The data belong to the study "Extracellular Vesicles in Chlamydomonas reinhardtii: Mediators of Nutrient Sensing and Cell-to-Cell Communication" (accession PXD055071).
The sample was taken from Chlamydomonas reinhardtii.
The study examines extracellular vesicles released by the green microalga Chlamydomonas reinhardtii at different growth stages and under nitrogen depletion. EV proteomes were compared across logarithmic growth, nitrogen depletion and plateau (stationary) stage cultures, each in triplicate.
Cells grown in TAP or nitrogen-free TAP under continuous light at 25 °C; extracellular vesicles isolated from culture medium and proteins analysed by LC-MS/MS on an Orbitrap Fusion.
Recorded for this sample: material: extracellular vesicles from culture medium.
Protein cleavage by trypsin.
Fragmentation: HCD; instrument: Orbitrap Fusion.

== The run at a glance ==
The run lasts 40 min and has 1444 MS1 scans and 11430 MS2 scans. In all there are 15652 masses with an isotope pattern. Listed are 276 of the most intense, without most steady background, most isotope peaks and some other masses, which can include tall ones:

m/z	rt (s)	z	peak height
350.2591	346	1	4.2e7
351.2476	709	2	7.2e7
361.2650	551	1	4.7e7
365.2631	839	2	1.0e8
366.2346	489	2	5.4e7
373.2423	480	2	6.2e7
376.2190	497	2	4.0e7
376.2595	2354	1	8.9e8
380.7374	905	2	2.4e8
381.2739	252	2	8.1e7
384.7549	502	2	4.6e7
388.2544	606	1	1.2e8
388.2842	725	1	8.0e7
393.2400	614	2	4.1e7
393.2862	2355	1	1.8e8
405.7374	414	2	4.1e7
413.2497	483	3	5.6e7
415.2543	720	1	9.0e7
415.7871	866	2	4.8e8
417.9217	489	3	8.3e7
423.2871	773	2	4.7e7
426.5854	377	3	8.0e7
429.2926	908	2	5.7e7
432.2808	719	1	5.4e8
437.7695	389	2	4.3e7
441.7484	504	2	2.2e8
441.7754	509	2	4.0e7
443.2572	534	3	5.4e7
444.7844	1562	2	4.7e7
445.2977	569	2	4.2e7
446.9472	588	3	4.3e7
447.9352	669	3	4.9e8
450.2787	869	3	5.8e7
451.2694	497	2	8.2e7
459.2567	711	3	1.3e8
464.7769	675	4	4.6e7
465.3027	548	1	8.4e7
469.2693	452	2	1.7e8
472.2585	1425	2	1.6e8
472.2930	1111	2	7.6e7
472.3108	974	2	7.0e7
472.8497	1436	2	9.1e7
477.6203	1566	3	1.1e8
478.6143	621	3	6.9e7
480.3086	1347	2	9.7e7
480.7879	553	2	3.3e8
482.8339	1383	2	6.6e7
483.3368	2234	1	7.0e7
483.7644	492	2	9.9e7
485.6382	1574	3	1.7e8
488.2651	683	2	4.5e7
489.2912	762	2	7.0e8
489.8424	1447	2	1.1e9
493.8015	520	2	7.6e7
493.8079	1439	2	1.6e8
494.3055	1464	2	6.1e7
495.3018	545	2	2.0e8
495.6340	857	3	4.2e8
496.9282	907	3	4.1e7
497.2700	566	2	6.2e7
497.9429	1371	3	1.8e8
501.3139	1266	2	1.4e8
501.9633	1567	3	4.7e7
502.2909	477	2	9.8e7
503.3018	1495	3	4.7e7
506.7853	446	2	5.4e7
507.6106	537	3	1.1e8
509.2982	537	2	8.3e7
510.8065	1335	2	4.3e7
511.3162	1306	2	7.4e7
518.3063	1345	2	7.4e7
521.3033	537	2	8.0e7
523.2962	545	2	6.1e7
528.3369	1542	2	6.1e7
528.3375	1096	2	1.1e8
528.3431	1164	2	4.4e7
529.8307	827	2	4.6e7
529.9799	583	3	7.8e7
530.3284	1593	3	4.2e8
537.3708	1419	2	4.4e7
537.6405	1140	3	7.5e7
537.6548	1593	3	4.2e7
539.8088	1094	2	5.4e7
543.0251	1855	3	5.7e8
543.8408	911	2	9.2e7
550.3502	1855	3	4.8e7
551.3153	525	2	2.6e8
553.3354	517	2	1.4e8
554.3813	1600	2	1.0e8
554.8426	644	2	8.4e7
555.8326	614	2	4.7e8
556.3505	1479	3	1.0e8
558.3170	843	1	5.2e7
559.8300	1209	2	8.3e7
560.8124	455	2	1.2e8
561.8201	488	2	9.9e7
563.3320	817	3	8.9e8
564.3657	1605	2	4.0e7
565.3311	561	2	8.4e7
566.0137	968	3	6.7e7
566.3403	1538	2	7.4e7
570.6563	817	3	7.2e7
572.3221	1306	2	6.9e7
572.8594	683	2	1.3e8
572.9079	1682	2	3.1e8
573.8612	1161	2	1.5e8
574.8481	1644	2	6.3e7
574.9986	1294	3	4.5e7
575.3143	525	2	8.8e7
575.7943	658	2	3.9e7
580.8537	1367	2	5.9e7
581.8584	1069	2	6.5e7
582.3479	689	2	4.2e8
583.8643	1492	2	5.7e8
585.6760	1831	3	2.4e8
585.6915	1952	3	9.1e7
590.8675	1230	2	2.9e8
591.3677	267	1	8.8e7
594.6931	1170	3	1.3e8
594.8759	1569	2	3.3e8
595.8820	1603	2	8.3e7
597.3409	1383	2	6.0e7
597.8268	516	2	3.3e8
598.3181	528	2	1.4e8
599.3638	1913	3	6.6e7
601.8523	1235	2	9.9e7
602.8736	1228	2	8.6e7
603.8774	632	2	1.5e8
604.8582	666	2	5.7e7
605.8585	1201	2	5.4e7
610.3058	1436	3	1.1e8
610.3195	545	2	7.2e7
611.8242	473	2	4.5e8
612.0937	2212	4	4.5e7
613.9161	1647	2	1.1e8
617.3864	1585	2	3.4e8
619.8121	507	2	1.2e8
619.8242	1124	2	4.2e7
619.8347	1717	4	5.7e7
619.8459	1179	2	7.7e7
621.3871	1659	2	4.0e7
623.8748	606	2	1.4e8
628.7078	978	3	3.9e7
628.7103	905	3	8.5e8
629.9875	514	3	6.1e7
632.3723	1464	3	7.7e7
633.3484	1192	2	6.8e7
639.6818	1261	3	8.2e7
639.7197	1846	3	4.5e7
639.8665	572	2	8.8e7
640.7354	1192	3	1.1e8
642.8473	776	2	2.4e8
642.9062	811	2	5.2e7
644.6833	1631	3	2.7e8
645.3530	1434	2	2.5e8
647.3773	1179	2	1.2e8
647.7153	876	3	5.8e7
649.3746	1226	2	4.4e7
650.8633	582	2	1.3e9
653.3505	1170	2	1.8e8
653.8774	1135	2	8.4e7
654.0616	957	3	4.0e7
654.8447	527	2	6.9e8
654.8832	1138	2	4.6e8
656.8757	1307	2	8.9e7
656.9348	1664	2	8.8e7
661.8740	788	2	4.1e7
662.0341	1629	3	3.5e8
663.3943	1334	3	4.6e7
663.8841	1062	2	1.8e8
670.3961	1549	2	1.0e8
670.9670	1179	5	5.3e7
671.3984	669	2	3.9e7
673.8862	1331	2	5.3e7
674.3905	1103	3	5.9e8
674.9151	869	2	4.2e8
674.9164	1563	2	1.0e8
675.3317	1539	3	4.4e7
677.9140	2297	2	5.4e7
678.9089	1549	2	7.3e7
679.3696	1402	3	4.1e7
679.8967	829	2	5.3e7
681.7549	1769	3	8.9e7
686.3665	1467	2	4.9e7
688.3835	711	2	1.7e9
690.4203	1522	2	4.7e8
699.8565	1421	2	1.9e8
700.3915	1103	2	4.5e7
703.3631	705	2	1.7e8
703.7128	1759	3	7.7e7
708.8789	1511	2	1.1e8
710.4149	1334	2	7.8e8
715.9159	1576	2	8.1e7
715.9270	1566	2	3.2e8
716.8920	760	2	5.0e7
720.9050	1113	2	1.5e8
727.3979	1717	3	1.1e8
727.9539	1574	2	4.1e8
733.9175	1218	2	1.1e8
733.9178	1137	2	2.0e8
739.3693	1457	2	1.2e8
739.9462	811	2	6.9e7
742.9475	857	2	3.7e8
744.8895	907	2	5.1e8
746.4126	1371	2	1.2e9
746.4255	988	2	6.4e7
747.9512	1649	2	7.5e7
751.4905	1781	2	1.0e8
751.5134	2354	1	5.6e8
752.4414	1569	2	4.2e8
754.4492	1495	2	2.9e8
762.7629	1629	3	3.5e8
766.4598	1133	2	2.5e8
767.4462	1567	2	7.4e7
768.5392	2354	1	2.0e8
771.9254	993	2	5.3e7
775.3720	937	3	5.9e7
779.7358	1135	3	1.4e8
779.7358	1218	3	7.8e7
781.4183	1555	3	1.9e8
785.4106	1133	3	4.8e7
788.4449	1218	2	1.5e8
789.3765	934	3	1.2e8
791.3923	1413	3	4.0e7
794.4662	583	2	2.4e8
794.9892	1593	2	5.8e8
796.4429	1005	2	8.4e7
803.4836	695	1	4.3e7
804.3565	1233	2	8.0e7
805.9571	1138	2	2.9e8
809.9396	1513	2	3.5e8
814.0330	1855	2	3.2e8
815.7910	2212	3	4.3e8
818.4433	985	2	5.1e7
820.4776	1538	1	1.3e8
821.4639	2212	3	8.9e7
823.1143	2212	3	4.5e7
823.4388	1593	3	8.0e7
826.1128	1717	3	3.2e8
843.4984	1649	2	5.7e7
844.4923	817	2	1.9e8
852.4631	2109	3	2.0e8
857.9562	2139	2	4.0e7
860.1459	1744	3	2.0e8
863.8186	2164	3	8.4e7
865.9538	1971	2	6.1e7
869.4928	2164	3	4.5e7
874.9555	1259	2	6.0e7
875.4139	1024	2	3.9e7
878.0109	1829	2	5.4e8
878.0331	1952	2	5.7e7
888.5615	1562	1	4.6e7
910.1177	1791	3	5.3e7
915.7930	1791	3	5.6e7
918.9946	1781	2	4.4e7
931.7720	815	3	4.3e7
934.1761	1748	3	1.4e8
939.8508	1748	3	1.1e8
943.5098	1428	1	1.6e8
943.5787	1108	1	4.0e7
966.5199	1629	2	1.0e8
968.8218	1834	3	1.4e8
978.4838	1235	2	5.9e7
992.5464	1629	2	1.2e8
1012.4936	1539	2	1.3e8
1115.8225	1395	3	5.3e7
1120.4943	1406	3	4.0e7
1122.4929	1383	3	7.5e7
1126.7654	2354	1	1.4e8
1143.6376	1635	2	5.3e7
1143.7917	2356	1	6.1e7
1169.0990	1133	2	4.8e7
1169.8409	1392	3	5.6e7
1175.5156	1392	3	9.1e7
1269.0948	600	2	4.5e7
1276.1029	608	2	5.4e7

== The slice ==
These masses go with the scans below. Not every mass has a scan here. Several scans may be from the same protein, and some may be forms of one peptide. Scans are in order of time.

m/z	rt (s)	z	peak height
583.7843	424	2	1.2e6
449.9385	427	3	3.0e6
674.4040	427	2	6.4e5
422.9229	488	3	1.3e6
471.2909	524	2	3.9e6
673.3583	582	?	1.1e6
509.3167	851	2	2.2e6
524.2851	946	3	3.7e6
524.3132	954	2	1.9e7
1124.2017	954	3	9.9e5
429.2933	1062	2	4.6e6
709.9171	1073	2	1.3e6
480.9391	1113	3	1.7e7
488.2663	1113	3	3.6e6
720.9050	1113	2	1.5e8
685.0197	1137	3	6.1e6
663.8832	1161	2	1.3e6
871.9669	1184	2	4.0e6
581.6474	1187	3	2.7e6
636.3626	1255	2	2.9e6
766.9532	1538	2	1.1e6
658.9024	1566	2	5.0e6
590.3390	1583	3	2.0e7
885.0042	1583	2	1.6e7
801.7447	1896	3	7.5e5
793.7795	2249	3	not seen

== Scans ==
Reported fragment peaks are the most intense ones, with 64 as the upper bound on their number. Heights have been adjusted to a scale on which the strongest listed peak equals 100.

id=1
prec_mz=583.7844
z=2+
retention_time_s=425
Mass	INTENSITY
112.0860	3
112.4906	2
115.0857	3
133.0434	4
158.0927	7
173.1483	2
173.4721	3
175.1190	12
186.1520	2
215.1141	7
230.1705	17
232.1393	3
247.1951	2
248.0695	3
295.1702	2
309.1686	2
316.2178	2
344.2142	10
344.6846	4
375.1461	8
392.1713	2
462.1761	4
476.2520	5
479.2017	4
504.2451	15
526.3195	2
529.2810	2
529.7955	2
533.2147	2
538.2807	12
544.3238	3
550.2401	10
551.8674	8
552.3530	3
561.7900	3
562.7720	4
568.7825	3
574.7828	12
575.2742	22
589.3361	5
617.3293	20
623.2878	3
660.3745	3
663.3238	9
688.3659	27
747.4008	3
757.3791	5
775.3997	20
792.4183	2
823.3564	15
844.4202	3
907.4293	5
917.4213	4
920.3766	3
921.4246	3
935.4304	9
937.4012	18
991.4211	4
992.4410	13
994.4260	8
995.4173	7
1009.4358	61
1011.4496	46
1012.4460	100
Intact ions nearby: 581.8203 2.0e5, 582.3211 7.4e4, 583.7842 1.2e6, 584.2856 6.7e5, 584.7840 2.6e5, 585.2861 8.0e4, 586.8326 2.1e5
What each peak is:
ion	m/z
y1 +R	175.1190
y2 +G	232.1393
y3 +C(cam)	392.1713
y4 +S	479.2017
y5 +A	550.2401
y6 +L	663.3238
y7 +C(cam)	823.3564
b1 +(tmt)-N	344.2142
b2 +C(cam)	504.2451
b3 +L	617.3293
b4 +A	688.3659
b5 +S	775.3997
b6 +C(cam)	935.4304
b7 +G	992.4410
y1-NH3	158.0927
y2-NH3	215.1141
y3-NH3	375.1461
y4-NH3	462.1761
y5-NH3	533.2147
b5-H2O	757.3791
b6-H2O	917.4213
a1	316.2178
a2	476.2520
a3	589.3361
a4	660.3745
a5	747.4008
a6	907.4293
p-H2O++	574.7828
p-NH3++	575.2742
int SC(cam)	248.0695
Imm-R-NH3	112.0860
Imm-C(cam)	133.0434
whole tag	230.1705
Putative peptide: (tmt)-NC(cam)LASC(cam)GR (secure)
Source protein: fructose-bisphosphatase (CHLRE_12g510650v5, A8IKQ0)

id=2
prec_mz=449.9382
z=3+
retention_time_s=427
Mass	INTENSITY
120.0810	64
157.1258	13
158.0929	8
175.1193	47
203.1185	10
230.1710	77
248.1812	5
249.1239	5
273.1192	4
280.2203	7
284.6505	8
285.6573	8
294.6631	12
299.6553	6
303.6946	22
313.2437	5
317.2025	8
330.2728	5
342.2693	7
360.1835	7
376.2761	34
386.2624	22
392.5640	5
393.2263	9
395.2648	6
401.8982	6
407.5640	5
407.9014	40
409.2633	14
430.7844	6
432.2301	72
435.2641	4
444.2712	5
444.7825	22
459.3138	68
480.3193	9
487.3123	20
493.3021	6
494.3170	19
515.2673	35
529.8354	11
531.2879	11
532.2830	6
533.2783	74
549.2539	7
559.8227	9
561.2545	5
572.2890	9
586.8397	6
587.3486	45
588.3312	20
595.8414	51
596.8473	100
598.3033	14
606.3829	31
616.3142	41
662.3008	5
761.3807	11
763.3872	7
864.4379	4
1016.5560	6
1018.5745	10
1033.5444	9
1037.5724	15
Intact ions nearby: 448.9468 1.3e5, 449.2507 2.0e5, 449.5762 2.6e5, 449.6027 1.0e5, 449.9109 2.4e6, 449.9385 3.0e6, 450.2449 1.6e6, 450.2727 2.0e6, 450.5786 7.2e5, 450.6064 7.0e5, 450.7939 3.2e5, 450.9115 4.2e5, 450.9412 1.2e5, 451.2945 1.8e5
What each peak is:
ion	m/z
y1 +R	175.1193
y5	531.2879
y7 +TE	761.3807
b3++ +(tmt)-K(tmt)TE	409.2633
b4++ +A	444.7825
b5++ +V	494.3170
b6++ +A	529.8354
b7++ +D	587.3486
y1-NH3	158.0929
y2-NH3	273.1192
whole tag	230.1710
Putative peptide: (tmt)-K(tmt)TEAVADR (secure)
Source protein: Intraflagellar transport protein 57 (IFT57, Q2XQY7)

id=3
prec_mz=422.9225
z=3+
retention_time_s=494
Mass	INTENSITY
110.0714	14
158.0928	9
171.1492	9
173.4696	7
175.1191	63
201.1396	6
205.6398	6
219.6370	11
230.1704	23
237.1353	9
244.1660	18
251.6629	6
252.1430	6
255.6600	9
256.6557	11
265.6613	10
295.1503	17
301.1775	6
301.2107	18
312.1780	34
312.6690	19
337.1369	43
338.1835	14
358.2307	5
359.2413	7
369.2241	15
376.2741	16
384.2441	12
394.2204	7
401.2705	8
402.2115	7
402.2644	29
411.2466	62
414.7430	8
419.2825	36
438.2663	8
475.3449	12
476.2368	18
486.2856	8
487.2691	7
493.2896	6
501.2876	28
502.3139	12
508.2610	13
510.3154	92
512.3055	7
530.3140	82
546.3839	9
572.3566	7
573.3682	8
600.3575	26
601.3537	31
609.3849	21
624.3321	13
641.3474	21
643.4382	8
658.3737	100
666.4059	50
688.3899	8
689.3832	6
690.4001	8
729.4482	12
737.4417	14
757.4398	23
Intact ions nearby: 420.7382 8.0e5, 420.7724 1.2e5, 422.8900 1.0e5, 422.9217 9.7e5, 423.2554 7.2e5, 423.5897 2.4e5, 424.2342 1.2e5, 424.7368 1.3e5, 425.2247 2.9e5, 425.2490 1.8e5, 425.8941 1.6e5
What each peak is:
ion	m/z
y1 +R	175.1191
y2 +H	312.1780
y3 +V	411.2466
y4 +V	510.3154
y4++	255.6600
y5 +V	609.3849
y6 +G	666.4059
y7 +A	737.4417
y7++	369.2241
b1 +(tmt)-A	301.2107
b3 +TQ	530.3140
b4 +A	601.3537
b5 +G	658.3737
b6 +V	757.4398
y1-NH3	158.0928
y2-NH3	295.1503
y3-NH3	394.2204
y4-NH3	493.2896
b2-H2O	384.2441
b3-H2O	512.3055
b5-NH3	641.3474
a3	502.3139
a6	729.4482
int VH	237.1353
Imm-H	110.0714
whole tag	230.1704
Putative peptide: (tmt)-ATQAGVVVHR (secure)
Source protein: RNA cytidine acetyltransferase (CHLRE_03g192850v5, A0A2K3DYI2)

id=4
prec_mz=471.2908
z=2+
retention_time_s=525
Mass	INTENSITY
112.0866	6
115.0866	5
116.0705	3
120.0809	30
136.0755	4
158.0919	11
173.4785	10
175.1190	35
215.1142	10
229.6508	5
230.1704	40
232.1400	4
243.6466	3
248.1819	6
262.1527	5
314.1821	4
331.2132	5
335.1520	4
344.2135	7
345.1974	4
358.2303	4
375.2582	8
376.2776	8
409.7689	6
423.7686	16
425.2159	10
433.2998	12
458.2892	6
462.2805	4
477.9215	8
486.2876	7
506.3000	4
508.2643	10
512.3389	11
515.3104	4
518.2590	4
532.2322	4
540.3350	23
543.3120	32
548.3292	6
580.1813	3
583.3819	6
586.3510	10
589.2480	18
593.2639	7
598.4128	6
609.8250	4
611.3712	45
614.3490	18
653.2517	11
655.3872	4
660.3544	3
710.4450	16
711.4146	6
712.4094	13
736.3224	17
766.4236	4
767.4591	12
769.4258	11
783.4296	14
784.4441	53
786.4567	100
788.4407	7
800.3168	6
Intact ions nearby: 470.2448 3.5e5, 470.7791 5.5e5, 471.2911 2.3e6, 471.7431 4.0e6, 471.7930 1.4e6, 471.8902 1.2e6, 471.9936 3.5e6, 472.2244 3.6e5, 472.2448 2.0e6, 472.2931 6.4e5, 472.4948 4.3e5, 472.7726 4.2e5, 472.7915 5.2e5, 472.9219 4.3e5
What each peak is:
ion	m/z
y1 +R	175.1190
y2 +G	232.1400
y3 +V	331.2132
y7	655.3872
b2 +(tmt)-GG	344.2135
b4 +PV	540.3350
b5 +A	611.3712
b6 +V	710.4450
b7 +G	767.4591
y1-NH3	158.0919
y2-NH3	215.1142
y3-NH3	314.1821
a4	512.3389
p-H2O++	462.2805
Imm-R-NH3	112.0866
whole tag	230.1704
Putative peptide: (tmt)-GGPVAVGR (favoured)
Source protein: Intraflagellar transport protein 57 (IFT57, Q2XQY7), if the peptide is right

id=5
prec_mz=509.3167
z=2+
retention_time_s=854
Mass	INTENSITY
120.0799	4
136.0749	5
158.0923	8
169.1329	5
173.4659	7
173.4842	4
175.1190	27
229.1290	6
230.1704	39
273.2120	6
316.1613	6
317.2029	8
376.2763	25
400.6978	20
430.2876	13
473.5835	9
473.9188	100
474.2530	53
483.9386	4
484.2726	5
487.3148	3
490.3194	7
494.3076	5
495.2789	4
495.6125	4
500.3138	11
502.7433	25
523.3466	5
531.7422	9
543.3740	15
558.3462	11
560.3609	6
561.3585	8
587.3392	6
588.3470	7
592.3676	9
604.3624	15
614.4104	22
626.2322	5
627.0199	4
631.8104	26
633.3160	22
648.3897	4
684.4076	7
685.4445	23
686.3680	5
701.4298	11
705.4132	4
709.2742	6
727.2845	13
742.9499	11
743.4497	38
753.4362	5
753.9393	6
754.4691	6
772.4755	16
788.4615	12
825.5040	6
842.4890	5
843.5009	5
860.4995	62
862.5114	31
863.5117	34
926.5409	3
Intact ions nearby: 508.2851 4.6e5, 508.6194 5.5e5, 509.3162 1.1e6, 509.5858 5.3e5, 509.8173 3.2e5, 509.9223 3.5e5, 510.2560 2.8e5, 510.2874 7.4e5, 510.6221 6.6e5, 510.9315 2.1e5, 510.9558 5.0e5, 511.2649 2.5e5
What each peak is:
ion	m/z
y1 +R	175.1190
y6	588.3470
y7 +L	701.4298
b1 +(tmt)-S	317.2029
b2 +L	430.2876
b3 +L	543.3740
b4 +A	614.4104
b5 +A	685.4445
b6 +S	772.4755
y1-NH3	158.0923
y2-NH3	229.1290
y3-NH3	316.1613
y7-NH3	684.4076
b6-H2O	754.4691
b7-H2O	825.5040
p-H2O++	500.3138
whole tag	230.1704
Putative peptide: (tmt)-SLLAASAR (secure)
Source protein: Uncharacterized protein (CHLRE_12g497350v5, A0A2K3D3G3)

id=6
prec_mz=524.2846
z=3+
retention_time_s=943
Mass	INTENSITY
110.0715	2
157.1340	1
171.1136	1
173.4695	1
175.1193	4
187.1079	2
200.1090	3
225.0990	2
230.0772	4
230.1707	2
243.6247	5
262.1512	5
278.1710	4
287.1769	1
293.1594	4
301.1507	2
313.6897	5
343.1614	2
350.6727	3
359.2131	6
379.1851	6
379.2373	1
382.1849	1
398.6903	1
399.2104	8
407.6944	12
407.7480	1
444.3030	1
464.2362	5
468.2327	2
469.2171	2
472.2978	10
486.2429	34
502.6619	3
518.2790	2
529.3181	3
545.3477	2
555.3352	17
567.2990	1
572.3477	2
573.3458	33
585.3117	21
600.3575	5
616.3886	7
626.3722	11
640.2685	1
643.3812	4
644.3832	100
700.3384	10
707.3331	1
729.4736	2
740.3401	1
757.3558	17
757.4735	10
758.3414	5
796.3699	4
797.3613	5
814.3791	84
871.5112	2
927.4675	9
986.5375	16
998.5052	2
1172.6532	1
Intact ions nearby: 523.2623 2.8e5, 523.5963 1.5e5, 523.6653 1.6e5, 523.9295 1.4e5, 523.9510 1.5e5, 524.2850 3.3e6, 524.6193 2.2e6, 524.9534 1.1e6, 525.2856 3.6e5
What each peak is:
ion	m/z
y1 +R	175.1193
y2 +S	262.1512
y3 +H	399.2104
y3++	200.1090
y4 +S	486.2429
y4++	243.6247
y5 +V	585.3117
y5++	293.1594
y6 +D	700.3384
y6++	350.6727
y7 +G	757.3558
y7++	379.1851
y8 +G	814.3791
y8++	407.6944
y9 +L	927.4675
y9++	464.2362
y10 +A	998.5052
b1 +(tmt)-E	359.2131
b2 +L	472.2978
b3 +T	573.3458
b4 +A	644.3832
b5 +L	757.4735
b7 +GG	871.5112
b8 +D	986.5375
y3-NH3	382.1849
y4-H2O	468.2327
y4-NH3	469.2171
y5-H2O	567.2990
y7-NH3	740.3401
y8-H2O	796.3699
y8-NH3	797.3613
y8-H2O++	398.6903
b3-H2O	555.3352
b4-H2O	626.3722
a2	444.3030
a3	545.3477
a4	616.3886
a5	729.4736
p-H2O+++	518.2790
int LG	171.1136
int VS	187.1079
int SH	225.0990
int GGD	230.0772
int LGGD	343.1614
Imm-H	110.0715
whole tag	230.1707
Putative peptide: (tmt)-ELTALGGDVSHSR (secure)
Source protein: Dynamin-related GTPase (CHLRE_05g245950v5, A0A2K3DS62)

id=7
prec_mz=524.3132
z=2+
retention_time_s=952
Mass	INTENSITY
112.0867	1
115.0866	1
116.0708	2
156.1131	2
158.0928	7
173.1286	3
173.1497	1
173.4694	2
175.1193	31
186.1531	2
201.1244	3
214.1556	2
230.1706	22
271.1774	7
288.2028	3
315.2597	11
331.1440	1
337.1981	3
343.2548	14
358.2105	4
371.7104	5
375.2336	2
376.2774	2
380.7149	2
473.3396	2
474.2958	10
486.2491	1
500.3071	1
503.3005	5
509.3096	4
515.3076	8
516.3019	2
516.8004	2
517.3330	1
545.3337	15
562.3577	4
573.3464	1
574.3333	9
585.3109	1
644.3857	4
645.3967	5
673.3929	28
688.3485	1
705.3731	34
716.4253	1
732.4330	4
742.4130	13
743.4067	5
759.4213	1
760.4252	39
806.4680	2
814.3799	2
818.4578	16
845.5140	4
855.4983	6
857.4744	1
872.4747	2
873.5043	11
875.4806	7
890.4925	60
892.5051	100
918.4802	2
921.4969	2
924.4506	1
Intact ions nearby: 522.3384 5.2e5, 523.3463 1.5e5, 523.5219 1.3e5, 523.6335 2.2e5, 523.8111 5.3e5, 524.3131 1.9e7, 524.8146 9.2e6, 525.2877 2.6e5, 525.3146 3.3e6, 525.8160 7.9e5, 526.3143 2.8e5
What each peak is:
ion	m/z
y1 +R	175.1193
y2 +L	288.2028
y3 +S	375.2336
y5 +AQ	574.3333
y6 +M	705.3731
b1 +(tmt)-I	343.2548
b2 +M	474.2958
b3 +A	545.3337
b4 +Q	673.3929
b5 +S	760.4252
b6 +L	873.5043
y1-NH3	158.0928
y2-NH3	271.1774
y3-NH3	358.2105
y6-NH3	688.3485
b5-H2O	742.4130
b6-H2O	855.4983
a1	315.2597
a3	517.3330
a4	645.3967
a5	732.4330
a6	845.5140
p-H2O++	515.3076
int SL-CO	173.1286
int SL	201.1244
int MAQ	331.1440
Imm-R-NH3	112.0867
whole tag	230.1706
Putative peptide: (tmt)-IMAQSLR (secure)
Source protein: Pherophorin domain-containing protein (CHLRE_24g755997v5, A0A2K3CN56)
Another precursor seems to contribute: (tmt)-ELTALGGDVSHSR (3+, m/z 524.28): b3 573.3464, y5 585.3109, b4 644.3857, y8 814.3799

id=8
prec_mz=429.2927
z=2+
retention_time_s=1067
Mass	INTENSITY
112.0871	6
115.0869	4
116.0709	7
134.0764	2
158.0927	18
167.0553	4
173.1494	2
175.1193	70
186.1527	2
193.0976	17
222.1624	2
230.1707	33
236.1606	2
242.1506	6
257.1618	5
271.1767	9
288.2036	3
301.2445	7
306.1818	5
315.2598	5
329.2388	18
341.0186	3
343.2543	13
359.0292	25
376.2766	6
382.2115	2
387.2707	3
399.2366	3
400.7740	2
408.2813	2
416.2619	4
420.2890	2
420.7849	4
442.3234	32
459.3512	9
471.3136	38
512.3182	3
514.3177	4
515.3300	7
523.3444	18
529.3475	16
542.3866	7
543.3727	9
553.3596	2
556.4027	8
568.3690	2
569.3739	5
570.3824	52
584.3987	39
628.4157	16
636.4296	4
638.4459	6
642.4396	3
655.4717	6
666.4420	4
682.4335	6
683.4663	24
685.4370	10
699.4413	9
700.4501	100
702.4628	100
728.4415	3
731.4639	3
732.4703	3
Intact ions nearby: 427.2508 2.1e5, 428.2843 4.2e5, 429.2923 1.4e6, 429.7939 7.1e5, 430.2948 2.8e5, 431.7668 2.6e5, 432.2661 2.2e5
What each peak is: none made
Putative peptide: no reliable match

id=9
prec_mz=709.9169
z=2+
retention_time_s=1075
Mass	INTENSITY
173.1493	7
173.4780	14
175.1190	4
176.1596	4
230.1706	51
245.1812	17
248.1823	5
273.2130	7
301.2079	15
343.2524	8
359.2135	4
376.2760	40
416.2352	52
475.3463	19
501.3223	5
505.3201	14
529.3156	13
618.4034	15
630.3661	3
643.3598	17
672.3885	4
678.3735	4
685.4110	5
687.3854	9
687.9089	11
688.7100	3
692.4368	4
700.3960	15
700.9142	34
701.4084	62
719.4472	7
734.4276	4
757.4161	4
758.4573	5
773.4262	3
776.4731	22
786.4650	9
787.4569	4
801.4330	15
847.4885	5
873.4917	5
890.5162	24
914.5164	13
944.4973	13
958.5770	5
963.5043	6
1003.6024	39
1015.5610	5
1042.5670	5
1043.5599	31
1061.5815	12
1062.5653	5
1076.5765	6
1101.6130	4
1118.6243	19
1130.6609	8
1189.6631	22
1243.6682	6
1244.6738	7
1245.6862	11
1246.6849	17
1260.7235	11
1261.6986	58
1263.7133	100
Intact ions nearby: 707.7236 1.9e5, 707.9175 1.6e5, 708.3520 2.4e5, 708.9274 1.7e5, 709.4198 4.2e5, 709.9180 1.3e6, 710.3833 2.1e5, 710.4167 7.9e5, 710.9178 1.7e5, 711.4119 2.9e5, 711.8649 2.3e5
What each peak is:
ion	m/z
y1 +K(tmt)	376.2760
y2 +E	505.3201
y3 +L	618.4034
y4 +T	719.4472
y5 +G	776.4731
y6 +N	890.5162
y7 +L	1003.6024
y8 +D	1118.6243
b1 +(tmt)-A	301.2079
b2 +D	416.2352
b3 +L	529.3156
b4 +N	643.3598
b6 +GT	801.4330
b7 +L	914.5164
b8 +E	1043.5599
y5-H2O	758.4573
y6-NH3	873.4917
a1	273.2130
a3	501.3223
a8	1015.5610
p-H2O++	700.9142
p-NH3++	701.4084
whole tag	230.1706
Putative peptide: (tmt)-ADLNGTLEK(tmt) (secure)
Source protein: Intraflagellar transport protein 57 (IFT57, Q2XQY7)

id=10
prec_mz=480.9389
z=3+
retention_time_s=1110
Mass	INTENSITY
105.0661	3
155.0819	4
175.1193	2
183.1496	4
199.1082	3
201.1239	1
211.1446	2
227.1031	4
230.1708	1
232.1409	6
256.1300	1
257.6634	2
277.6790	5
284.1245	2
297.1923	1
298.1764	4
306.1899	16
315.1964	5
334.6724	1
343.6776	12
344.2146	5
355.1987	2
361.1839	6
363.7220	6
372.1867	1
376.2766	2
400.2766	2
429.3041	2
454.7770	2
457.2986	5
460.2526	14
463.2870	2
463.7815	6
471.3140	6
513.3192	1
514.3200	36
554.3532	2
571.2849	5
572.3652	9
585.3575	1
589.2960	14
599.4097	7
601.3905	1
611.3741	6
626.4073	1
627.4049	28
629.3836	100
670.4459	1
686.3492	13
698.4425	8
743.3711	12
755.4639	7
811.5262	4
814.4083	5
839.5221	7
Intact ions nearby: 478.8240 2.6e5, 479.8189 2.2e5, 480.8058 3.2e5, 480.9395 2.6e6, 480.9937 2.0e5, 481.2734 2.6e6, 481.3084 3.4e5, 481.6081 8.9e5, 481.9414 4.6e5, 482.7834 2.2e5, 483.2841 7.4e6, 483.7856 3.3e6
What each peak is:
ion	m/z
y1 +R	175.1193
y2 +G	232.1409
y3 +E	361.1839
y4 +V	460.2526
y5 +E	589.2960
y6 +P	686.3492
y6++	343.6776
y7 +G	743.3711
y7++	372.1867
y8 +A	814.4083
b1 +(tmt)-N	344.2146
b2 +L	457.2986
b3 +G	514.3200
b4 +L	627.4049
b5 +A	698.4425
b6 +G	755.4639
y5-H2O	571.2849
y6-H2O++	334.6724
a2	429.3041
a4	599.4097
a5	670.4459
int GP	155.0819
int PE-CO	199.1082
int PE	227.1031
int GPE	284.1245
whole tag	230.1708
Putative peptide: (tmt)-NLGLAGPEVEGR (secure)
Source protein: Pherophorin domain-containing protein (CHLRE_24g755997v5, A0A2K3CN56)

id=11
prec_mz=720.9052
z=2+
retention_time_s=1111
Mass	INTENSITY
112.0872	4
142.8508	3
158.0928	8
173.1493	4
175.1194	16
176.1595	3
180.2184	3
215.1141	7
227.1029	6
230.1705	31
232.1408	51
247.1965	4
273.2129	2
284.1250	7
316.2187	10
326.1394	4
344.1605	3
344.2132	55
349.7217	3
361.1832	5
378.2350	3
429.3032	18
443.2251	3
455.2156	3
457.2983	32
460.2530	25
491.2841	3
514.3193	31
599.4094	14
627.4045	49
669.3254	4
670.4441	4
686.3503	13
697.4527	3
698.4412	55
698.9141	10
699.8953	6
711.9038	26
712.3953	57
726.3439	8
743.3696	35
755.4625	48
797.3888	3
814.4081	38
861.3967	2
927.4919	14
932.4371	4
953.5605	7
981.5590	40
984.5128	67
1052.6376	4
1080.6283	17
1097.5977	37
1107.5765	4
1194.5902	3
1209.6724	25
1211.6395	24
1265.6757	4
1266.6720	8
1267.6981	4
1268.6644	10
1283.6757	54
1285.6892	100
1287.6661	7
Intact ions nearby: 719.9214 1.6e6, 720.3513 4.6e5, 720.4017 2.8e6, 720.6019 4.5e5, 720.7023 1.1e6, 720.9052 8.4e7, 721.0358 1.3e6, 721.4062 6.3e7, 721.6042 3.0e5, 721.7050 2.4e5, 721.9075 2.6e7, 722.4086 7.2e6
The same neutral mass as scan 10, at another charge and at about the same time. Shared peaks include that scan's b6, y1, y2, y3, y4, y6, y7 and y8.
What each peak is:
ion	m/z
y1 +R	175.1194
y2 +G	232.1408
y3 +E	361.1832
y4 +V	460.2530
y6 +PE	686.3503
y7 +G	743.3696
y8 +A	814.4081
y9 +L	927.4919
y10 +G	984.5128
y11 +L	1097.5977
b1 +(tmt)-N	344.2132
b2 +L	457.2983
b3 +G	514.3193
b4 +L	627.4045
b5 +A	698.4412
b6 +G	755.4625
b8 +PE	981.5590
b9 +V	1080.6283
b10 +E	1209.6724
y1-NH3	158.0928
y2-NH3	215.1141
y3-NH3	344.1605
y4-NH3	443.2251
y6-NH3	669.3254
y7-NH3	726.3439
a1	316.2187
a2	429.3032
a4	599.4094
a5	670.4441
a8	953.5605
a9	1052.6376
p-H2O++	711.9038
p-NH3++	712.3953
int PE	227.1029
int GPE	284.1250
int PEVE	455.2156
Imm-R-NH3	112.0872
whole tag	230.1705
Putative peptide: (tmt)-NLGLAGPEVEGR (secure)
Source protein: Pherophorin domain-containing protein (CHLRE_24g755997v5, A0A2K3CN56)

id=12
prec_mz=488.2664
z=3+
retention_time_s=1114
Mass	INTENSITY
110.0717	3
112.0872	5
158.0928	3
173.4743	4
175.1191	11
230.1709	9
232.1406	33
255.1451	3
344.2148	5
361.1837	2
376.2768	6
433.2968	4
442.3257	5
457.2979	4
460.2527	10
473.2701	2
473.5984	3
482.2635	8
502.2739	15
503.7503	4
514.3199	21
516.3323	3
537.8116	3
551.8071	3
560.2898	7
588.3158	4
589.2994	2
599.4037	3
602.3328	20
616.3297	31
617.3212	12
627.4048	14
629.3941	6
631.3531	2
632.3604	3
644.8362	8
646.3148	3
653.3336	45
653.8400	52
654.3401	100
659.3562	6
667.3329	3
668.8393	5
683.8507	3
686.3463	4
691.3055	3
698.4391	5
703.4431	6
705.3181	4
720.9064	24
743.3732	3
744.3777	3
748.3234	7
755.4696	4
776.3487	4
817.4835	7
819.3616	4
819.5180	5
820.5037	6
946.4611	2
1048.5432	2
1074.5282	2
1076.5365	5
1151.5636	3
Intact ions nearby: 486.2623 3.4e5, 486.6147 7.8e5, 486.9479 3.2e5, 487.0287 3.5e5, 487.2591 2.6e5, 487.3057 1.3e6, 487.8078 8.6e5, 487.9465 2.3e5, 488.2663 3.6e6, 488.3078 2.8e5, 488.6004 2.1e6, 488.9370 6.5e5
Compared with scan 11, this peptide measures about 21.98 Da heavier. The peaks in common include scan 11's b3, b4, b5, b6, y1, y2, y3 and y4.
What each peak is:
ion	m/z
y1 +R	175.1191
y2 +G	232.1406
y3 +E	361.1837
y4 +V	460.2527
y10++	503.7503
y11++ +L	560.2898
b1 +(tmt)-N	344.2148
b2 +L	457.2979
b3 +G	514.3199
b4 +L	627.4048
b5 +A	698.4391
b6 +G	755.4696
y1-NH3	158.0928
y6-NH3	691.3055
y7-NH3	748.3234
y8-NH3	819.3616
p-H2O+++	482.2635
Imm-R-NH3	112.0872
whole tag	230.1709
Putative peptide: (tmt)-NLGLAGPEVEGR + a sodium ion in place of a proton (+21.982 Da) (site open) (probable)
Source protein: Pherophorin domain-containing protein (CHLRE_24g755997v5, A0A2K3CN56)

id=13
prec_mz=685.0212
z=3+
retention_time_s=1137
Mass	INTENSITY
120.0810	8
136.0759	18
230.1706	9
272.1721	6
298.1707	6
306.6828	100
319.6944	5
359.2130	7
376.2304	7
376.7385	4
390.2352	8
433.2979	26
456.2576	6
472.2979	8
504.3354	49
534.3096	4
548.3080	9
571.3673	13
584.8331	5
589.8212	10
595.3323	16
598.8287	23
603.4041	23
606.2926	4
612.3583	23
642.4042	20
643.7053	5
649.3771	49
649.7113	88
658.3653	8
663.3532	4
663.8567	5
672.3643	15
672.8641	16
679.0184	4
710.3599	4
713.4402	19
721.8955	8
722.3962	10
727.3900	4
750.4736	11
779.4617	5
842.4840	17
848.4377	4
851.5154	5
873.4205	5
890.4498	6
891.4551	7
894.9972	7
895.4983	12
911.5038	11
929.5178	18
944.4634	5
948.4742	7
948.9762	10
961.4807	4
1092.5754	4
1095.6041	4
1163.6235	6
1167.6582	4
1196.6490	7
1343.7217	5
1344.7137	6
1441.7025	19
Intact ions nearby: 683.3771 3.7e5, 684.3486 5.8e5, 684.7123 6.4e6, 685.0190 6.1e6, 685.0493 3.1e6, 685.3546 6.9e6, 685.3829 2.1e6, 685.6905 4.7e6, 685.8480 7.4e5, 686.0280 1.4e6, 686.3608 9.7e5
What each peak is:
ion	m/z
y2 +PR	272.1721
y5 +PSR	612.3583
y5++	306.6828
y6 +D	727.3900
y7 +Y	890.4498
y8 +A	961.4807
y10++ +SY	606.2926
b1 +(tmt)-E	359.2130
b2 +I	472.2979
b3 +V	571.3673
b4 +A	642.4042
b5 +A	713.4402
b6 +E	842.4840
b7 +S	929.5178
b8 +Y	1092.5754
b9 +A	1163.6235
b11 +YD	1441.7025
b14++ +PSR	891.4551
y5-NH3	595.3323
y5-NH3++	298.1707
y6-NH3	710.3599
y7-NH3	873.4205
y8-NH3	944.4634
b7-H2O	911.5038
p-H2O+++	679.0184
Imm-Y	136.0759
whole tag	230.1706
Putative peptide: (tmt)-EIVAAESYAYDPSRPR (secure)
Source protein: Dynamin-related GTPase (CHLRE_05g245950v5, A0A2K3DS62)

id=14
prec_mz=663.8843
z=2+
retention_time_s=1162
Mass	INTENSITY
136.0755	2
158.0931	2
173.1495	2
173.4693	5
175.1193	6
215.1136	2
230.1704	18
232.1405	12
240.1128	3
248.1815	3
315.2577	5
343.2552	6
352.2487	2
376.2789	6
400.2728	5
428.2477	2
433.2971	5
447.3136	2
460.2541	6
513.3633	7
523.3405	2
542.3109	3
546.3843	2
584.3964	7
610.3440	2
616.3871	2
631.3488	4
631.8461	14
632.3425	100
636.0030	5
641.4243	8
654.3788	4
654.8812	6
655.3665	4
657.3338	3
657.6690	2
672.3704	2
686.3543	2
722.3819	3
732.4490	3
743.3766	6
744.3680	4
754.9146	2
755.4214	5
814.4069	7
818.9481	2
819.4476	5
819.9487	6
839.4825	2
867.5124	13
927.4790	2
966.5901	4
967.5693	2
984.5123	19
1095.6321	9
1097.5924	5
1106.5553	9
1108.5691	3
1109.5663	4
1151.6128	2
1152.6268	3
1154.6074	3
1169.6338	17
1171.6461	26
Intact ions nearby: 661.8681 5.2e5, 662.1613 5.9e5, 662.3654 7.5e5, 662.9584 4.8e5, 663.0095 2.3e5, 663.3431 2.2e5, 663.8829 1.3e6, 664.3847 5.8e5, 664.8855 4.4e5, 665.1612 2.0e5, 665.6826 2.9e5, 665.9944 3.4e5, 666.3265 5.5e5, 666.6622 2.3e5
Against scan 10, the neutral mass is about 114.04 Da lighter. Shared peaks include scan 10's y1, y2, y4, y6, y7 and y8. Shifted by that mass: that scan's b2 to 343.2552 (b1 here), b3 to 400.2728 (b2 here), b4 to 513.3633 (b3 here), b5 to 584.3964 (b4 here), b6 to 641.4243 (b5 here).
What each peak is:
ion	m/z
y1 +R	175.1193
y2 +G	232.1405
y4 +VE	460.2541
y6 +PE	686.3543
y7 +G	743.3766
y8 +A	814.4069
y9 +L	927.4790
y10 +G	984.5123
b1 +(tmt)-L	343.2552
b2 +G	400.2728
b3 +L	513.3633
b4 +A	584.3964
b5 +G	641.4243
b7 +PE	867.5124
b8 +V	966.5901
b9 +E	1095.6321
b10 +G	1152.6268
y1-NH3	158.0931
y2-NH3	215.1136
a1	315.2577
p-H2O++	654.8812
p-NH3++	655.3665
whole tag	230.1704
Putative peptide: (tmt)-LGLAGPEVEGR (secure)
Source protein: Pherophorin domain-containing protein (CHLRE_24g755997v5, A0A2K3CN56)

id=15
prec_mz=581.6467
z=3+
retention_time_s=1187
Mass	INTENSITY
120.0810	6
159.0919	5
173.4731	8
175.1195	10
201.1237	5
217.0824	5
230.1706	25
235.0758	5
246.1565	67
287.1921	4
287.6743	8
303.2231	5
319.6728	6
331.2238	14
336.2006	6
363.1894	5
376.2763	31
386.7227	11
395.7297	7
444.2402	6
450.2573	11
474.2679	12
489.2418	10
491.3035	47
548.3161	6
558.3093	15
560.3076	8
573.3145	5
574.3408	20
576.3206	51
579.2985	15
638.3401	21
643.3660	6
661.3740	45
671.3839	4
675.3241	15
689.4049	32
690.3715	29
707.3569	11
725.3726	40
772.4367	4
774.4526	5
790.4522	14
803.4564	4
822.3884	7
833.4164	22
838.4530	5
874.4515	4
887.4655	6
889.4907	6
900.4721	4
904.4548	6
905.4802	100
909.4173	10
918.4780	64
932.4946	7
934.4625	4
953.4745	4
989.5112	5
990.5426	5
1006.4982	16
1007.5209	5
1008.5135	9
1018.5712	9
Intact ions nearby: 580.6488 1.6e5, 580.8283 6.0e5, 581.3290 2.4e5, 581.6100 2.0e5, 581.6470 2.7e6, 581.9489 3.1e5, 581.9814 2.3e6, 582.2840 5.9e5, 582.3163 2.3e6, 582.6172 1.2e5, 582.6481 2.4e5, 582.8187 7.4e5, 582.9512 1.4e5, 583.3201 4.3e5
What each peak is:
ion	m/z
y1 +K(tmt)	376.2763
y2 +D	491.3035
y2++	246.1565
y3 +M(ox)	638.3401
y3++	319.6728
y4 +S	725.3726
y4++	363.1894
y5 +L	838.4530
y6 +D	953.4745
b4	576.3206
b5 +L	689.4049
b6 +T	790.4522
b7 +D	905.4802
b8 +L	1018.5712
y3-CH4SO	574.3408
y3-CH4SO++	287.6743
y4-CH4SO	661.3740
y4-H2O	707.3569
y5-CH4SO	774.4526
y6-CH4SO	889.4907
b4-H2O	558.3093
b6-H2O	772.4367
b7-H2O	887.4655
int LS	201.1237
int TD	217.0824
int SM(ox)	235.0758
whole tag	230.1706
Putative peptide: (tmt)-SGTTLTDLSM(ox)DK(tmt) (secure)
Source protein: Pherophorin domain-containing protein (CHLRE_24g755997v5, A0A2K3CN56)
Another precursor seems to contribute: (tmt)-GYEQQSFWNAER (3+, m/z 581.95): y1 175.1195, b2 450.2573, y4 489.2418, b3 579.2985, y5 675.3241, y6 822.3884, y7 909.4173

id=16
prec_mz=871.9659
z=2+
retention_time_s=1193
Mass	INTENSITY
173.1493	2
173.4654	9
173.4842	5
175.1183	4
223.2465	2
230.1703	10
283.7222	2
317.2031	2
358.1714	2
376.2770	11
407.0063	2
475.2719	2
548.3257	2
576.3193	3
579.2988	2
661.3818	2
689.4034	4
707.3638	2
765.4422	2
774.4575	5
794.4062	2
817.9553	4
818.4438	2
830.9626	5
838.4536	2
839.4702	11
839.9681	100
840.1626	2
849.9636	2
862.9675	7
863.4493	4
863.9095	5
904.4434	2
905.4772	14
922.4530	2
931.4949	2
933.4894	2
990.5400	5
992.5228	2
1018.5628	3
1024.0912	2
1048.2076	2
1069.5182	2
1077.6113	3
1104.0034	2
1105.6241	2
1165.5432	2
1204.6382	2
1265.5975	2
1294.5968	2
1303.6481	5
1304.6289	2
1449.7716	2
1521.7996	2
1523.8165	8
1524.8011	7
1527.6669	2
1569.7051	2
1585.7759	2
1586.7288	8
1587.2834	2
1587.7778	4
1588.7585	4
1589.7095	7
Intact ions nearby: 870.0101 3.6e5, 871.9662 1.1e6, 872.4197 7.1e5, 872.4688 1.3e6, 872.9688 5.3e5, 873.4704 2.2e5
Same neutral mass as scan 15, at another charge and at about the same time. Shared peaks include that scan's b4, b5, b7, b8, y1 and y5.
What each peak is:
ion	m/z
y1 +K(tmt)	376.2770
y5	838.4536
b1 +(tmt)-S	317.2031
b3 +GT	475.2719
b4 +T	576.3193
b5 +L	689.4034
b7 +TD	905.4772
b8 +L	1018.5628
y4-H2O	707.3638
y5-CH4SO	774.4575
a4	548.3257
p-CH4SO++	839.9681
p-H2O++	862.9675
p-NH3++	863.4493
whole tag	230.1703
Putative peptide: (tmt)-SGTTLTDLSM(ox)DK(tmt) (secure)
Source protein: Pherophorin domain-containing protein (CHLRE_24g755997v5, A0A2K3CN56)
Another precursor seems to contribute: (tmt)-GYEQQSFWNAER (2+, m/z 872.42): y1 175.1183, b3 579.2988, b6 922.4530, b7 1069.5182, y9 1165.5432

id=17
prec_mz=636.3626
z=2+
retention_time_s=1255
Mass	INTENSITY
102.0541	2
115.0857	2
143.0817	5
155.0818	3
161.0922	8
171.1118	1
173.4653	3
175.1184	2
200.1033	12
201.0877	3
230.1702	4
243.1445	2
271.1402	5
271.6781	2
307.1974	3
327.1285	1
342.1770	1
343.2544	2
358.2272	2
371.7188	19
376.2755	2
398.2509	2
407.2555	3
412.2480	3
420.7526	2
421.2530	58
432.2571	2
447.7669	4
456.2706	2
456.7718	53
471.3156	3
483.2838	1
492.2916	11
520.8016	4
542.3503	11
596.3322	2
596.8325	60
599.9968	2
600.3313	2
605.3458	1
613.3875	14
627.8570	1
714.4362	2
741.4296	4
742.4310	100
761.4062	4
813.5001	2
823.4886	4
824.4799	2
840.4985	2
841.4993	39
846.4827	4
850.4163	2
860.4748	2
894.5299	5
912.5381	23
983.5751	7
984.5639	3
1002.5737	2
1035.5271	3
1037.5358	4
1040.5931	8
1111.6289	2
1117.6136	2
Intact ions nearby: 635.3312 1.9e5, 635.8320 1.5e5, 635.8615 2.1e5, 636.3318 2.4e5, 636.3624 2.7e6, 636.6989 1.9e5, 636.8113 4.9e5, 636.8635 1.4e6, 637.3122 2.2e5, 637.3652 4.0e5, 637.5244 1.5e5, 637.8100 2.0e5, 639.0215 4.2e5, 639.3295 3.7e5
What each peak is:
ion	m/z
y2 +AA	161.0922
b1 +(tmt)-Q	358.2272
b2 +L	471.3156
b3 +A	542.3503
b4 +A	613.3875
b5 +E	742.4310
b6 +V	841.4993
b7 +A	912.5381
b8 +A	983.5751
b9 +G	1040.5931
b10 +A	1111.6289
y2-H2O	143.0817
y4-H2O	271.1402
b6-H2O	823.4886
b6-NH3	824.4799
b7-H2O	894.5299
a5	714.4362
a6	813.5001
int VA	171.1118
int AAG	200.1033
int AE	201.0877
Imm-E	102.0541
whole tag	230.1702
Putative peptide: (tmt)-QLAAEVAAGAAA (secure)
Source protein: Ferritin (Fer1, Q8LRU1)

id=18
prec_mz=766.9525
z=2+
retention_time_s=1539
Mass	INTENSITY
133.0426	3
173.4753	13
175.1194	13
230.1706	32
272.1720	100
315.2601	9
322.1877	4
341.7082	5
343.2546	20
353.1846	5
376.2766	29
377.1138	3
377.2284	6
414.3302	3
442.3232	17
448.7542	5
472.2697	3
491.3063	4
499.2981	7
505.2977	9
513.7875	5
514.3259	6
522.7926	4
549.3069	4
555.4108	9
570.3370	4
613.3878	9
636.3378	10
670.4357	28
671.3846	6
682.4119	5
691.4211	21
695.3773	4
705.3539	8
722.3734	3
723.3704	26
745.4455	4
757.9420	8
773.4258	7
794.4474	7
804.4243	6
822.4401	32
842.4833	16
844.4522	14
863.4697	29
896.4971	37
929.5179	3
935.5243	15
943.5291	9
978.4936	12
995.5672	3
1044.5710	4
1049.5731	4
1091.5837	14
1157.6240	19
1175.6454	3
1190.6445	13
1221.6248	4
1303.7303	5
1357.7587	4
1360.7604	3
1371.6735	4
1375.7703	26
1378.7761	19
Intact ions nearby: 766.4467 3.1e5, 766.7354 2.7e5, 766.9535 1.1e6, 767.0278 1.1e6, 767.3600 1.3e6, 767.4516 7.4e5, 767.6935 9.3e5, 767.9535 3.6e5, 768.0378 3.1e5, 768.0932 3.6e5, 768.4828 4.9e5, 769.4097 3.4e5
What each peak is:
ion	m/z
y1 +K(tmt)	376.2766
y2 +D	491.3063
y4 +SL	691.4211
y6 +GD	863.4697
y7 +D	978.4936
y8 +L	1091.5837
y9 +V	1190.6445
b1 +(tmt)-L	343.2546
b2 +V	442.3232
b3 +L	555.4108
b4 +D	670.4357
b6 +GD	842.4833
b7 +S	929.5179
b9 +LD	1157.6240
a1	315.2601
a2	414.3302
p-H2O++	757.9420
whole tag	230.1706
Putative peptide: (tmt)-LVLDGDSLDK(tmt) (secure)
Source protein: Uncharacterized protein (CHLRE_12g497350v5, A0A2K3D3G3)

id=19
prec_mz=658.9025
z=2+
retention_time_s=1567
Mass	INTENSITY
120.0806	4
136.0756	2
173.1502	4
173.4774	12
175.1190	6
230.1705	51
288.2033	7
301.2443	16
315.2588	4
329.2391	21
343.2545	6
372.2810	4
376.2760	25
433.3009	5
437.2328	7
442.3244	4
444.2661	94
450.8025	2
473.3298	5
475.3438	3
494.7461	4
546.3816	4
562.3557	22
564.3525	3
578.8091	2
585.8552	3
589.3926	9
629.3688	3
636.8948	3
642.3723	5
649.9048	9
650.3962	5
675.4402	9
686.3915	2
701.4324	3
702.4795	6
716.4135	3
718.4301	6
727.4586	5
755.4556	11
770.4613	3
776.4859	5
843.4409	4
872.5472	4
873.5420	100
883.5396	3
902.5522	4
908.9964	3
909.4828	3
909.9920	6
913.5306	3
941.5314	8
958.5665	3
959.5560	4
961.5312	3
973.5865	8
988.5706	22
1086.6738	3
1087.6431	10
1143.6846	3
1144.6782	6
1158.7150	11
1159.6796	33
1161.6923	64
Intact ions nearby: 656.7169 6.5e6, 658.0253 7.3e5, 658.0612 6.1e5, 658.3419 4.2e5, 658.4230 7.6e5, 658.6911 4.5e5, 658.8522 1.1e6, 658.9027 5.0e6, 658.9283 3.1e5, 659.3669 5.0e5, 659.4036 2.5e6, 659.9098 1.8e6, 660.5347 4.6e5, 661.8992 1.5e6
What each peak is:
ion	m/z
y1 +K(tmt)	376.2760
y2 +W	562.3557
y3 +L	675.4402
y4 +T	776.4859
y5 +P	873.5420
y6 +D	988.5706
b1 +(tmt)-V	329.2391
b2 +D	444.2661
b4 +PT	642.3723
b5 +L	755.4556
b6 +W	941.5314
a1	301.2443
a5	727.4586
a6	913.5306
p-H2O++	649.9048
p-NH3++	650.3962
whole tag	230.1705
Putative peptide: (tmt)-VDPTLWK(tmt) (secure)
Source protein: Intraflagellar transport protein 57 (IFT57, Q2XQY7)

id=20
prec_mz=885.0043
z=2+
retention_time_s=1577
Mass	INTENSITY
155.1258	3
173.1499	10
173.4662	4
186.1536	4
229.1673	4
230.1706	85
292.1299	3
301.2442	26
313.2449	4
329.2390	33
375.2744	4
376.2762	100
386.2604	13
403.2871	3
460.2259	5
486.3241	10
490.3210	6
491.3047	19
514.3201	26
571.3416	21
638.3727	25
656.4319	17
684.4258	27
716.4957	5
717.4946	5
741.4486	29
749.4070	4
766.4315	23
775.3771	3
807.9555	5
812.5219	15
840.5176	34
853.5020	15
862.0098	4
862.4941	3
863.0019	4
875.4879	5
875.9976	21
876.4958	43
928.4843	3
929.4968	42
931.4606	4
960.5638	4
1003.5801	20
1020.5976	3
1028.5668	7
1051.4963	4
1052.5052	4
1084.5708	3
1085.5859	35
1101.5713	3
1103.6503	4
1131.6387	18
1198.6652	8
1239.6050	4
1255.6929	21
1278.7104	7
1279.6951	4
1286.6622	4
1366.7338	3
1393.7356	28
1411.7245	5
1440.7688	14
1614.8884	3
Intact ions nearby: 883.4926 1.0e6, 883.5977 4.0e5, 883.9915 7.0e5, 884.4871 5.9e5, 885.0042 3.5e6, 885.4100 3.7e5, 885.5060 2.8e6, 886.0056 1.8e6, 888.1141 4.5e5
What each peak is:
ion	m/z
y1 +K(tmt)	376.2762
y2 +D	491.3047
y3 +F	638.3727
y4 +Q	766.4315
y5 +Y	929.4968
y6 +V	1028.5668
y7 +G	1085.5859
y8 +L	1198.6652
y9 +G	1255.6929
y11 +GQ	1440.7688
b1 +(tmt)-V	329.2390
b2 +G	386.2604
b3 +Q	514.3201
b4 +G	571.3416
b5 +L	684.4258
b6 +G	741.4486
b7 +V	840.5176
b8 +Y	1003.5801
b9 +Q	1131.6387
b10 +F	1278.7104
b11 +D	1393.7356
y4-NH3	749.4070
y10-NH3	1366.7338
a1	301.2442
a3	486.3241
a5	656.4319
a7	812.5219
a9	1103.6503
p-H2O++	875.9976
p-NH3++	876.4958
int YQ	292.1299
whole tag	230.1706
Putative peptide: (tmt)-VGQGLGVYQFDK(tmt) (secure)
Source protein: Ferritin (Fer1, Q8LRU1)

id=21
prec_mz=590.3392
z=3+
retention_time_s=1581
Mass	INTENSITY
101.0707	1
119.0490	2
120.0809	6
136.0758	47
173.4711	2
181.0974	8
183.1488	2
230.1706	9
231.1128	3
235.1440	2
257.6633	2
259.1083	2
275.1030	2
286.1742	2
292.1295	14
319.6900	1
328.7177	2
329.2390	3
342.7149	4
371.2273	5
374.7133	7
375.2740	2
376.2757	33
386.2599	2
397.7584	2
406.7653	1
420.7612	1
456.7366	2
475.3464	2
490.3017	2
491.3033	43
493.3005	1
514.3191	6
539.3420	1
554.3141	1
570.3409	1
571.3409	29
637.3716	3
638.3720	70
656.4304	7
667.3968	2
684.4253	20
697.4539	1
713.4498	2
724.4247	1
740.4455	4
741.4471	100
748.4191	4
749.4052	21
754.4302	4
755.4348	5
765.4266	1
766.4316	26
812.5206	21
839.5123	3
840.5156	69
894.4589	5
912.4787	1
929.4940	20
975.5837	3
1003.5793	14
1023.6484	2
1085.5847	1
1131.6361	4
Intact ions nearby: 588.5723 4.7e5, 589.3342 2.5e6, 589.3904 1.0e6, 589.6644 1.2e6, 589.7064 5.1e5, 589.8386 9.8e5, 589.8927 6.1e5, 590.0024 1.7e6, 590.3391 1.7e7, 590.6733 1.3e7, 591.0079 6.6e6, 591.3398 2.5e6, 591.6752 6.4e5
Same neutral mass as scan 20, at another charge and at about the same time. The peaks in common include that scan's b8, b9, y1, y2, y3, y4, y5 and y7.
What each peak is:
ion	m/z
y1 +K(tmt)	376.2757
y2 +D	491.3033
y3 +F	638.3720
y3++	319.6900
y4 +Q	766.4316
y5 +Y	929.4940
y7 +GV	1085.5847
b1 +(tmt)-V	329.2390
b2 +G	386.2599
b3 +Q	514.3191
b4 +G	571.3409
b5 +L	684.4253
b6 +G	741.4471
b7 +V	840.5156
b8 +Y	1003.5793
b9 +Q	1131.6361
y4-H2O	748.4191
y4-NH3	749.4052
y4-H2O++	374.7133
y5-NH3++	456.7366
b4-NH3	554.3141
b5-NH3	667.3968
b6-NH3	724.4247
a5	656.4304
a6	713.4498
a7	812.5206
a8	975.5837
int YQ	292.1295
Imm-Q	101.0707
Imm-F	120.0809
Imm-Y	136.0758
whole tag	230.1706
Putative peptide: (tmt)-VGQGLGVYQFDK(tmt) (secure)
Source protein: Ferritin (Fer1, Q8LRU1)

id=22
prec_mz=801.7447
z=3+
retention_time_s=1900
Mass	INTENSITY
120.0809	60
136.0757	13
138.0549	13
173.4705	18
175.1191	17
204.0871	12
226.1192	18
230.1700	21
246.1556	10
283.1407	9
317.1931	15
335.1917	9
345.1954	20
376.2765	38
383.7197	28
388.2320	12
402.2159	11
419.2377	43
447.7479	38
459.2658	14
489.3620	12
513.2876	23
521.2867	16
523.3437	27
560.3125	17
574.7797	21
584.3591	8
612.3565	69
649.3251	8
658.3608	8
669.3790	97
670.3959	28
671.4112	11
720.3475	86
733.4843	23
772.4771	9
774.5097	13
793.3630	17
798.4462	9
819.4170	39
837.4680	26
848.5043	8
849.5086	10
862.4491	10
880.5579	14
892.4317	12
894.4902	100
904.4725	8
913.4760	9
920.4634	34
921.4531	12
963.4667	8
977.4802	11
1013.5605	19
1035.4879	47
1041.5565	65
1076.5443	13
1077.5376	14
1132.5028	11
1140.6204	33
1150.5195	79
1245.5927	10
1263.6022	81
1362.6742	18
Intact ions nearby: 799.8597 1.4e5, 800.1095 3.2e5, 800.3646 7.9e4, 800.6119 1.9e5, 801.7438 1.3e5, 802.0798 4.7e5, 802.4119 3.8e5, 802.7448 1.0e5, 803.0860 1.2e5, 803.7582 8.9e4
What each peak is:
ion	m/z
y1 +R	175.1191
y2 +A	246.1556
y3 +A	317.1931
y4 +A	388.2320
y5 +A	459.2658
y6 +T	560.3125
y7 +C(cam)	720.3475
y8 +V	819.4170
y9 +T	920.4634
y10 +D	1035.4879
y11 +D	1150.5195
y12 +L	1263.6022
y13 +V	1362.6742
b1 +(tmt)-D	345.1954
b3 +PA	513.2876
b4 +V	612.3565
b5 +G	669.3790
b7 +PA	837.4680
b8 +G	894.4902
b9 +F	1041.5565
b10 +V	1140.6204
y11-H2O	1132.5028
y12-H2O	1245.5927
a4	584.3591
a9	1013.5605
int GPA	226.1192
int GPAG	283.1407
Imm-F	120.0809
whole tag	230.1700
Putative peptide: (tmt)-DPAVGPAGFVLDDTVC(cam)TAAAAR (secure)
Source protein: Uncharacterized protein (CHLRE_02g118650v5, A0A2K3E3H8)

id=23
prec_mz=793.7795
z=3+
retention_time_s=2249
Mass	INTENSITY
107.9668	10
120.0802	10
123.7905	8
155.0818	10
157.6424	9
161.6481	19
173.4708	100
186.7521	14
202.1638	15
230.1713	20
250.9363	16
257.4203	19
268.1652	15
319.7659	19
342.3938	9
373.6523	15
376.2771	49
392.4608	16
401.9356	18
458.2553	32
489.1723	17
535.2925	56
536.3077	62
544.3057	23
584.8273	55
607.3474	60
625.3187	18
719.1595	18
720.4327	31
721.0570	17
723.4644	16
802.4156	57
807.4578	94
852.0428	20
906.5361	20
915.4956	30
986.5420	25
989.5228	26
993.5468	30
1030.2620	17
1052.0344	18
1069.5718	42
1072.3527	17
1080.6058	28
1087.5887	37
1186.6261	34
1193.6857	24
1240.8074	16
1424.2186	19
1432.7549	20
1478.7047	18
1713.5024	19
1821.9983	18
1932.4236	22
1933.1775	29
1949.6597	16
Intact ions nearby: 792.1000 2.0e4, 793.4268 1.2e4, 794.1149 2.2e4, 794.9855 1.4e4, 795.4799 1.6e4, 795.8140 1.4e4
What each peak is:
ion	m/z
y1 +K(tmt)	376.2771
y2 +C(cam)	536.3077
y3 +A	607.3474
y4 +L	720.4327
y5 +S	807.4578
y6 +V	906.5361
y7 +S	993.5468
y8 +S	1080.6058
y9 +I	1193.6857
b6	802.4156
b7 +L	915.4956
b8 +A	986.5420
b9 +T	1087.5887
b9-H2O	1069.5718
whole tag	230.1713
Putative peptide: (tmt)-GTIDGELATVISSVSLAC(cam)K(tmt) (secure)
Source protein: fructose-bisphosphatase (CHLRE_12g510650v5, A8IKQ0)

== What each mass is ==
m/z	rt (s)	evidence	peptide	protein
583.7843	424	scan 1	(tmt)-NC(cam)LASC(cam)GR	fructose-bisphosphatase (A8IKQ0)
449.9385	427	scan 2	(tmt)-K(tmt)TEAVADR	IFT57
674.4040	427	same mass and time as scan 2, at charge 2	(tmt)-K(tmt)TEAVADR	IFT57
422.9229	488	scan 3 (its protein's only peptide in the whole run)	(tmt)-ATQAGVVVHR	RNA cytidine acetyltransferase (A0A2K3DYI2) (rests on one peptide)
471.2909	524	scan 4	(tmt)-GGPVAVGR (uncertain)	IFT57, if the peptide is right
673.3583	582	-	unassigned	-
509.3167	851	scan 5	(tmt)-SLLAASAR	Uncharacterized protein (A0A2K3D3G3)
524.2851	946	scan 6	(tmt)-ELTALGGDVSHSR	Dynamin-related GTPase (A0A2K3DS62)
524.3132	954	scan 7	(tmt)-IMAQSLR	Pherophorin domain-containing protein (A0A2K3CN56)
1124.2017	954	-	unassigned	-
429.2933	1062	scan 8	unassigned	-
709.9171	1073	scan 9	(tmt)-ADLNGTLEK(tmt)	IFT57
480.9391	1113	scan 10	(tmt)-NLGLAGPEVEGR	Pherophorin domain-containing protein (A0A2K3CN56)
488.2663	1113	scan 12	(tmt)-NLGLAGPEVEGR, carrying a sodium ion in place of a proton (+21.982 Da) at an undetermined site	Pherophorin domain-containing protein (A0A2K3CN56)
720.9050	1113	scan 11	(tmt)-NLGLAGPEVEGR	Pherophorin domain-containing protein (A0A2K3CN56)
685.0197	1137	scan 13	(tmt)-EIVAAESYAYDPSRPR	Dynamin-related GTPase (A0A2K3DS62)
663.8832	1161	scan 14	(tmt)-LGLAGPEVEGR	Pherophorin domain-containing protein (A0A2K3CN56)
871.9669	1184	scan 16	(tmt)-SGTTLTDLSM(ox)DK(tmt)	Pherophorin domain-containing protein (A0A2K3CN56)
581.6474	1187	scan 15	(tmt)-SGTTLTDLSM(ox)DK(tmt)	Pherophorin domain-containing protein (A0A2K3CN56)
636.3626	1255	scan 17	(tmt)-QLAAEVAAGAAA	Fer1
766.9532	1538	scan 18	(tmt)-LVLDGDSLDK(tmt)	Uncharacterized protein (A0A2K3D3G3)
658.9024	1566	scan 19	(tmt)-VDPTLWK(tmt)	IFT57
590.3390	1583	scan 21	(tmt)-VGQGLGVYQFDK(tmt)	Fer1
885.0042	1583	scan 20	(tmt)-VGQGLGVYQFDK(tmt)	Fer1
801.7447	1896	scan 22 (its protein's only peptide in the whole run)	(tmt)-DPAVGPAGFVLDDTVC(cam)TAAAAR	Uncharacterized protein (A0A2K3E3H8) (rests on one peptide)
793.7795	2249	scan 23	(tmt)-GTIDGELATVISSVSLAC(cam)K(tmt)	fructose-bisphosphatase (A8IKQ0)

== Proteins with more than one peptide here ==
- Scans 1 and 23: 2 peptides of fructose-bisphosphatase (CHLRE_12g510650v5, A8IKQ0). These scans cover residues 92-110 and 151-158 of its 415 residues.
- Scans 2, 9 and 19: 3 peptides of Intraflagellar transport protein 57 (IFT57, Q2XQY7). These scans cover residues 279-285, 336-344 and 380-387 of its 469 residues. Scan 4 may belong here too.
- Scans 5 and 18: 2 peptides of Uncharacterized protein (CHLRE_12g497350v5, A0A2K3D3G3). These scans cover residues 133-140 and 397-406 of its 1801 residues.
- Scans 6 and 13: 2 peptides of Dynamin-related GTPase (CHLRE_05g245950v5, A0A2K3DS62). These scans cover residues 318-330 and 498-513 of its 628 residues.
- Scans 7, 10, 11, 12, 14, 15 and 16: 4 peptides of Pherophorin domain-containing protein (CHLRE_24g755997v5, A0A2K3CN56). These scans cover residues 185-196, 416-422 and 604-615 of its 648 residues.
- Scans 17, 20 and 21: 2 peptides of Ferritin (Fer1, Q8LRU1). These scans cover residues 226-249 of its 249 residues.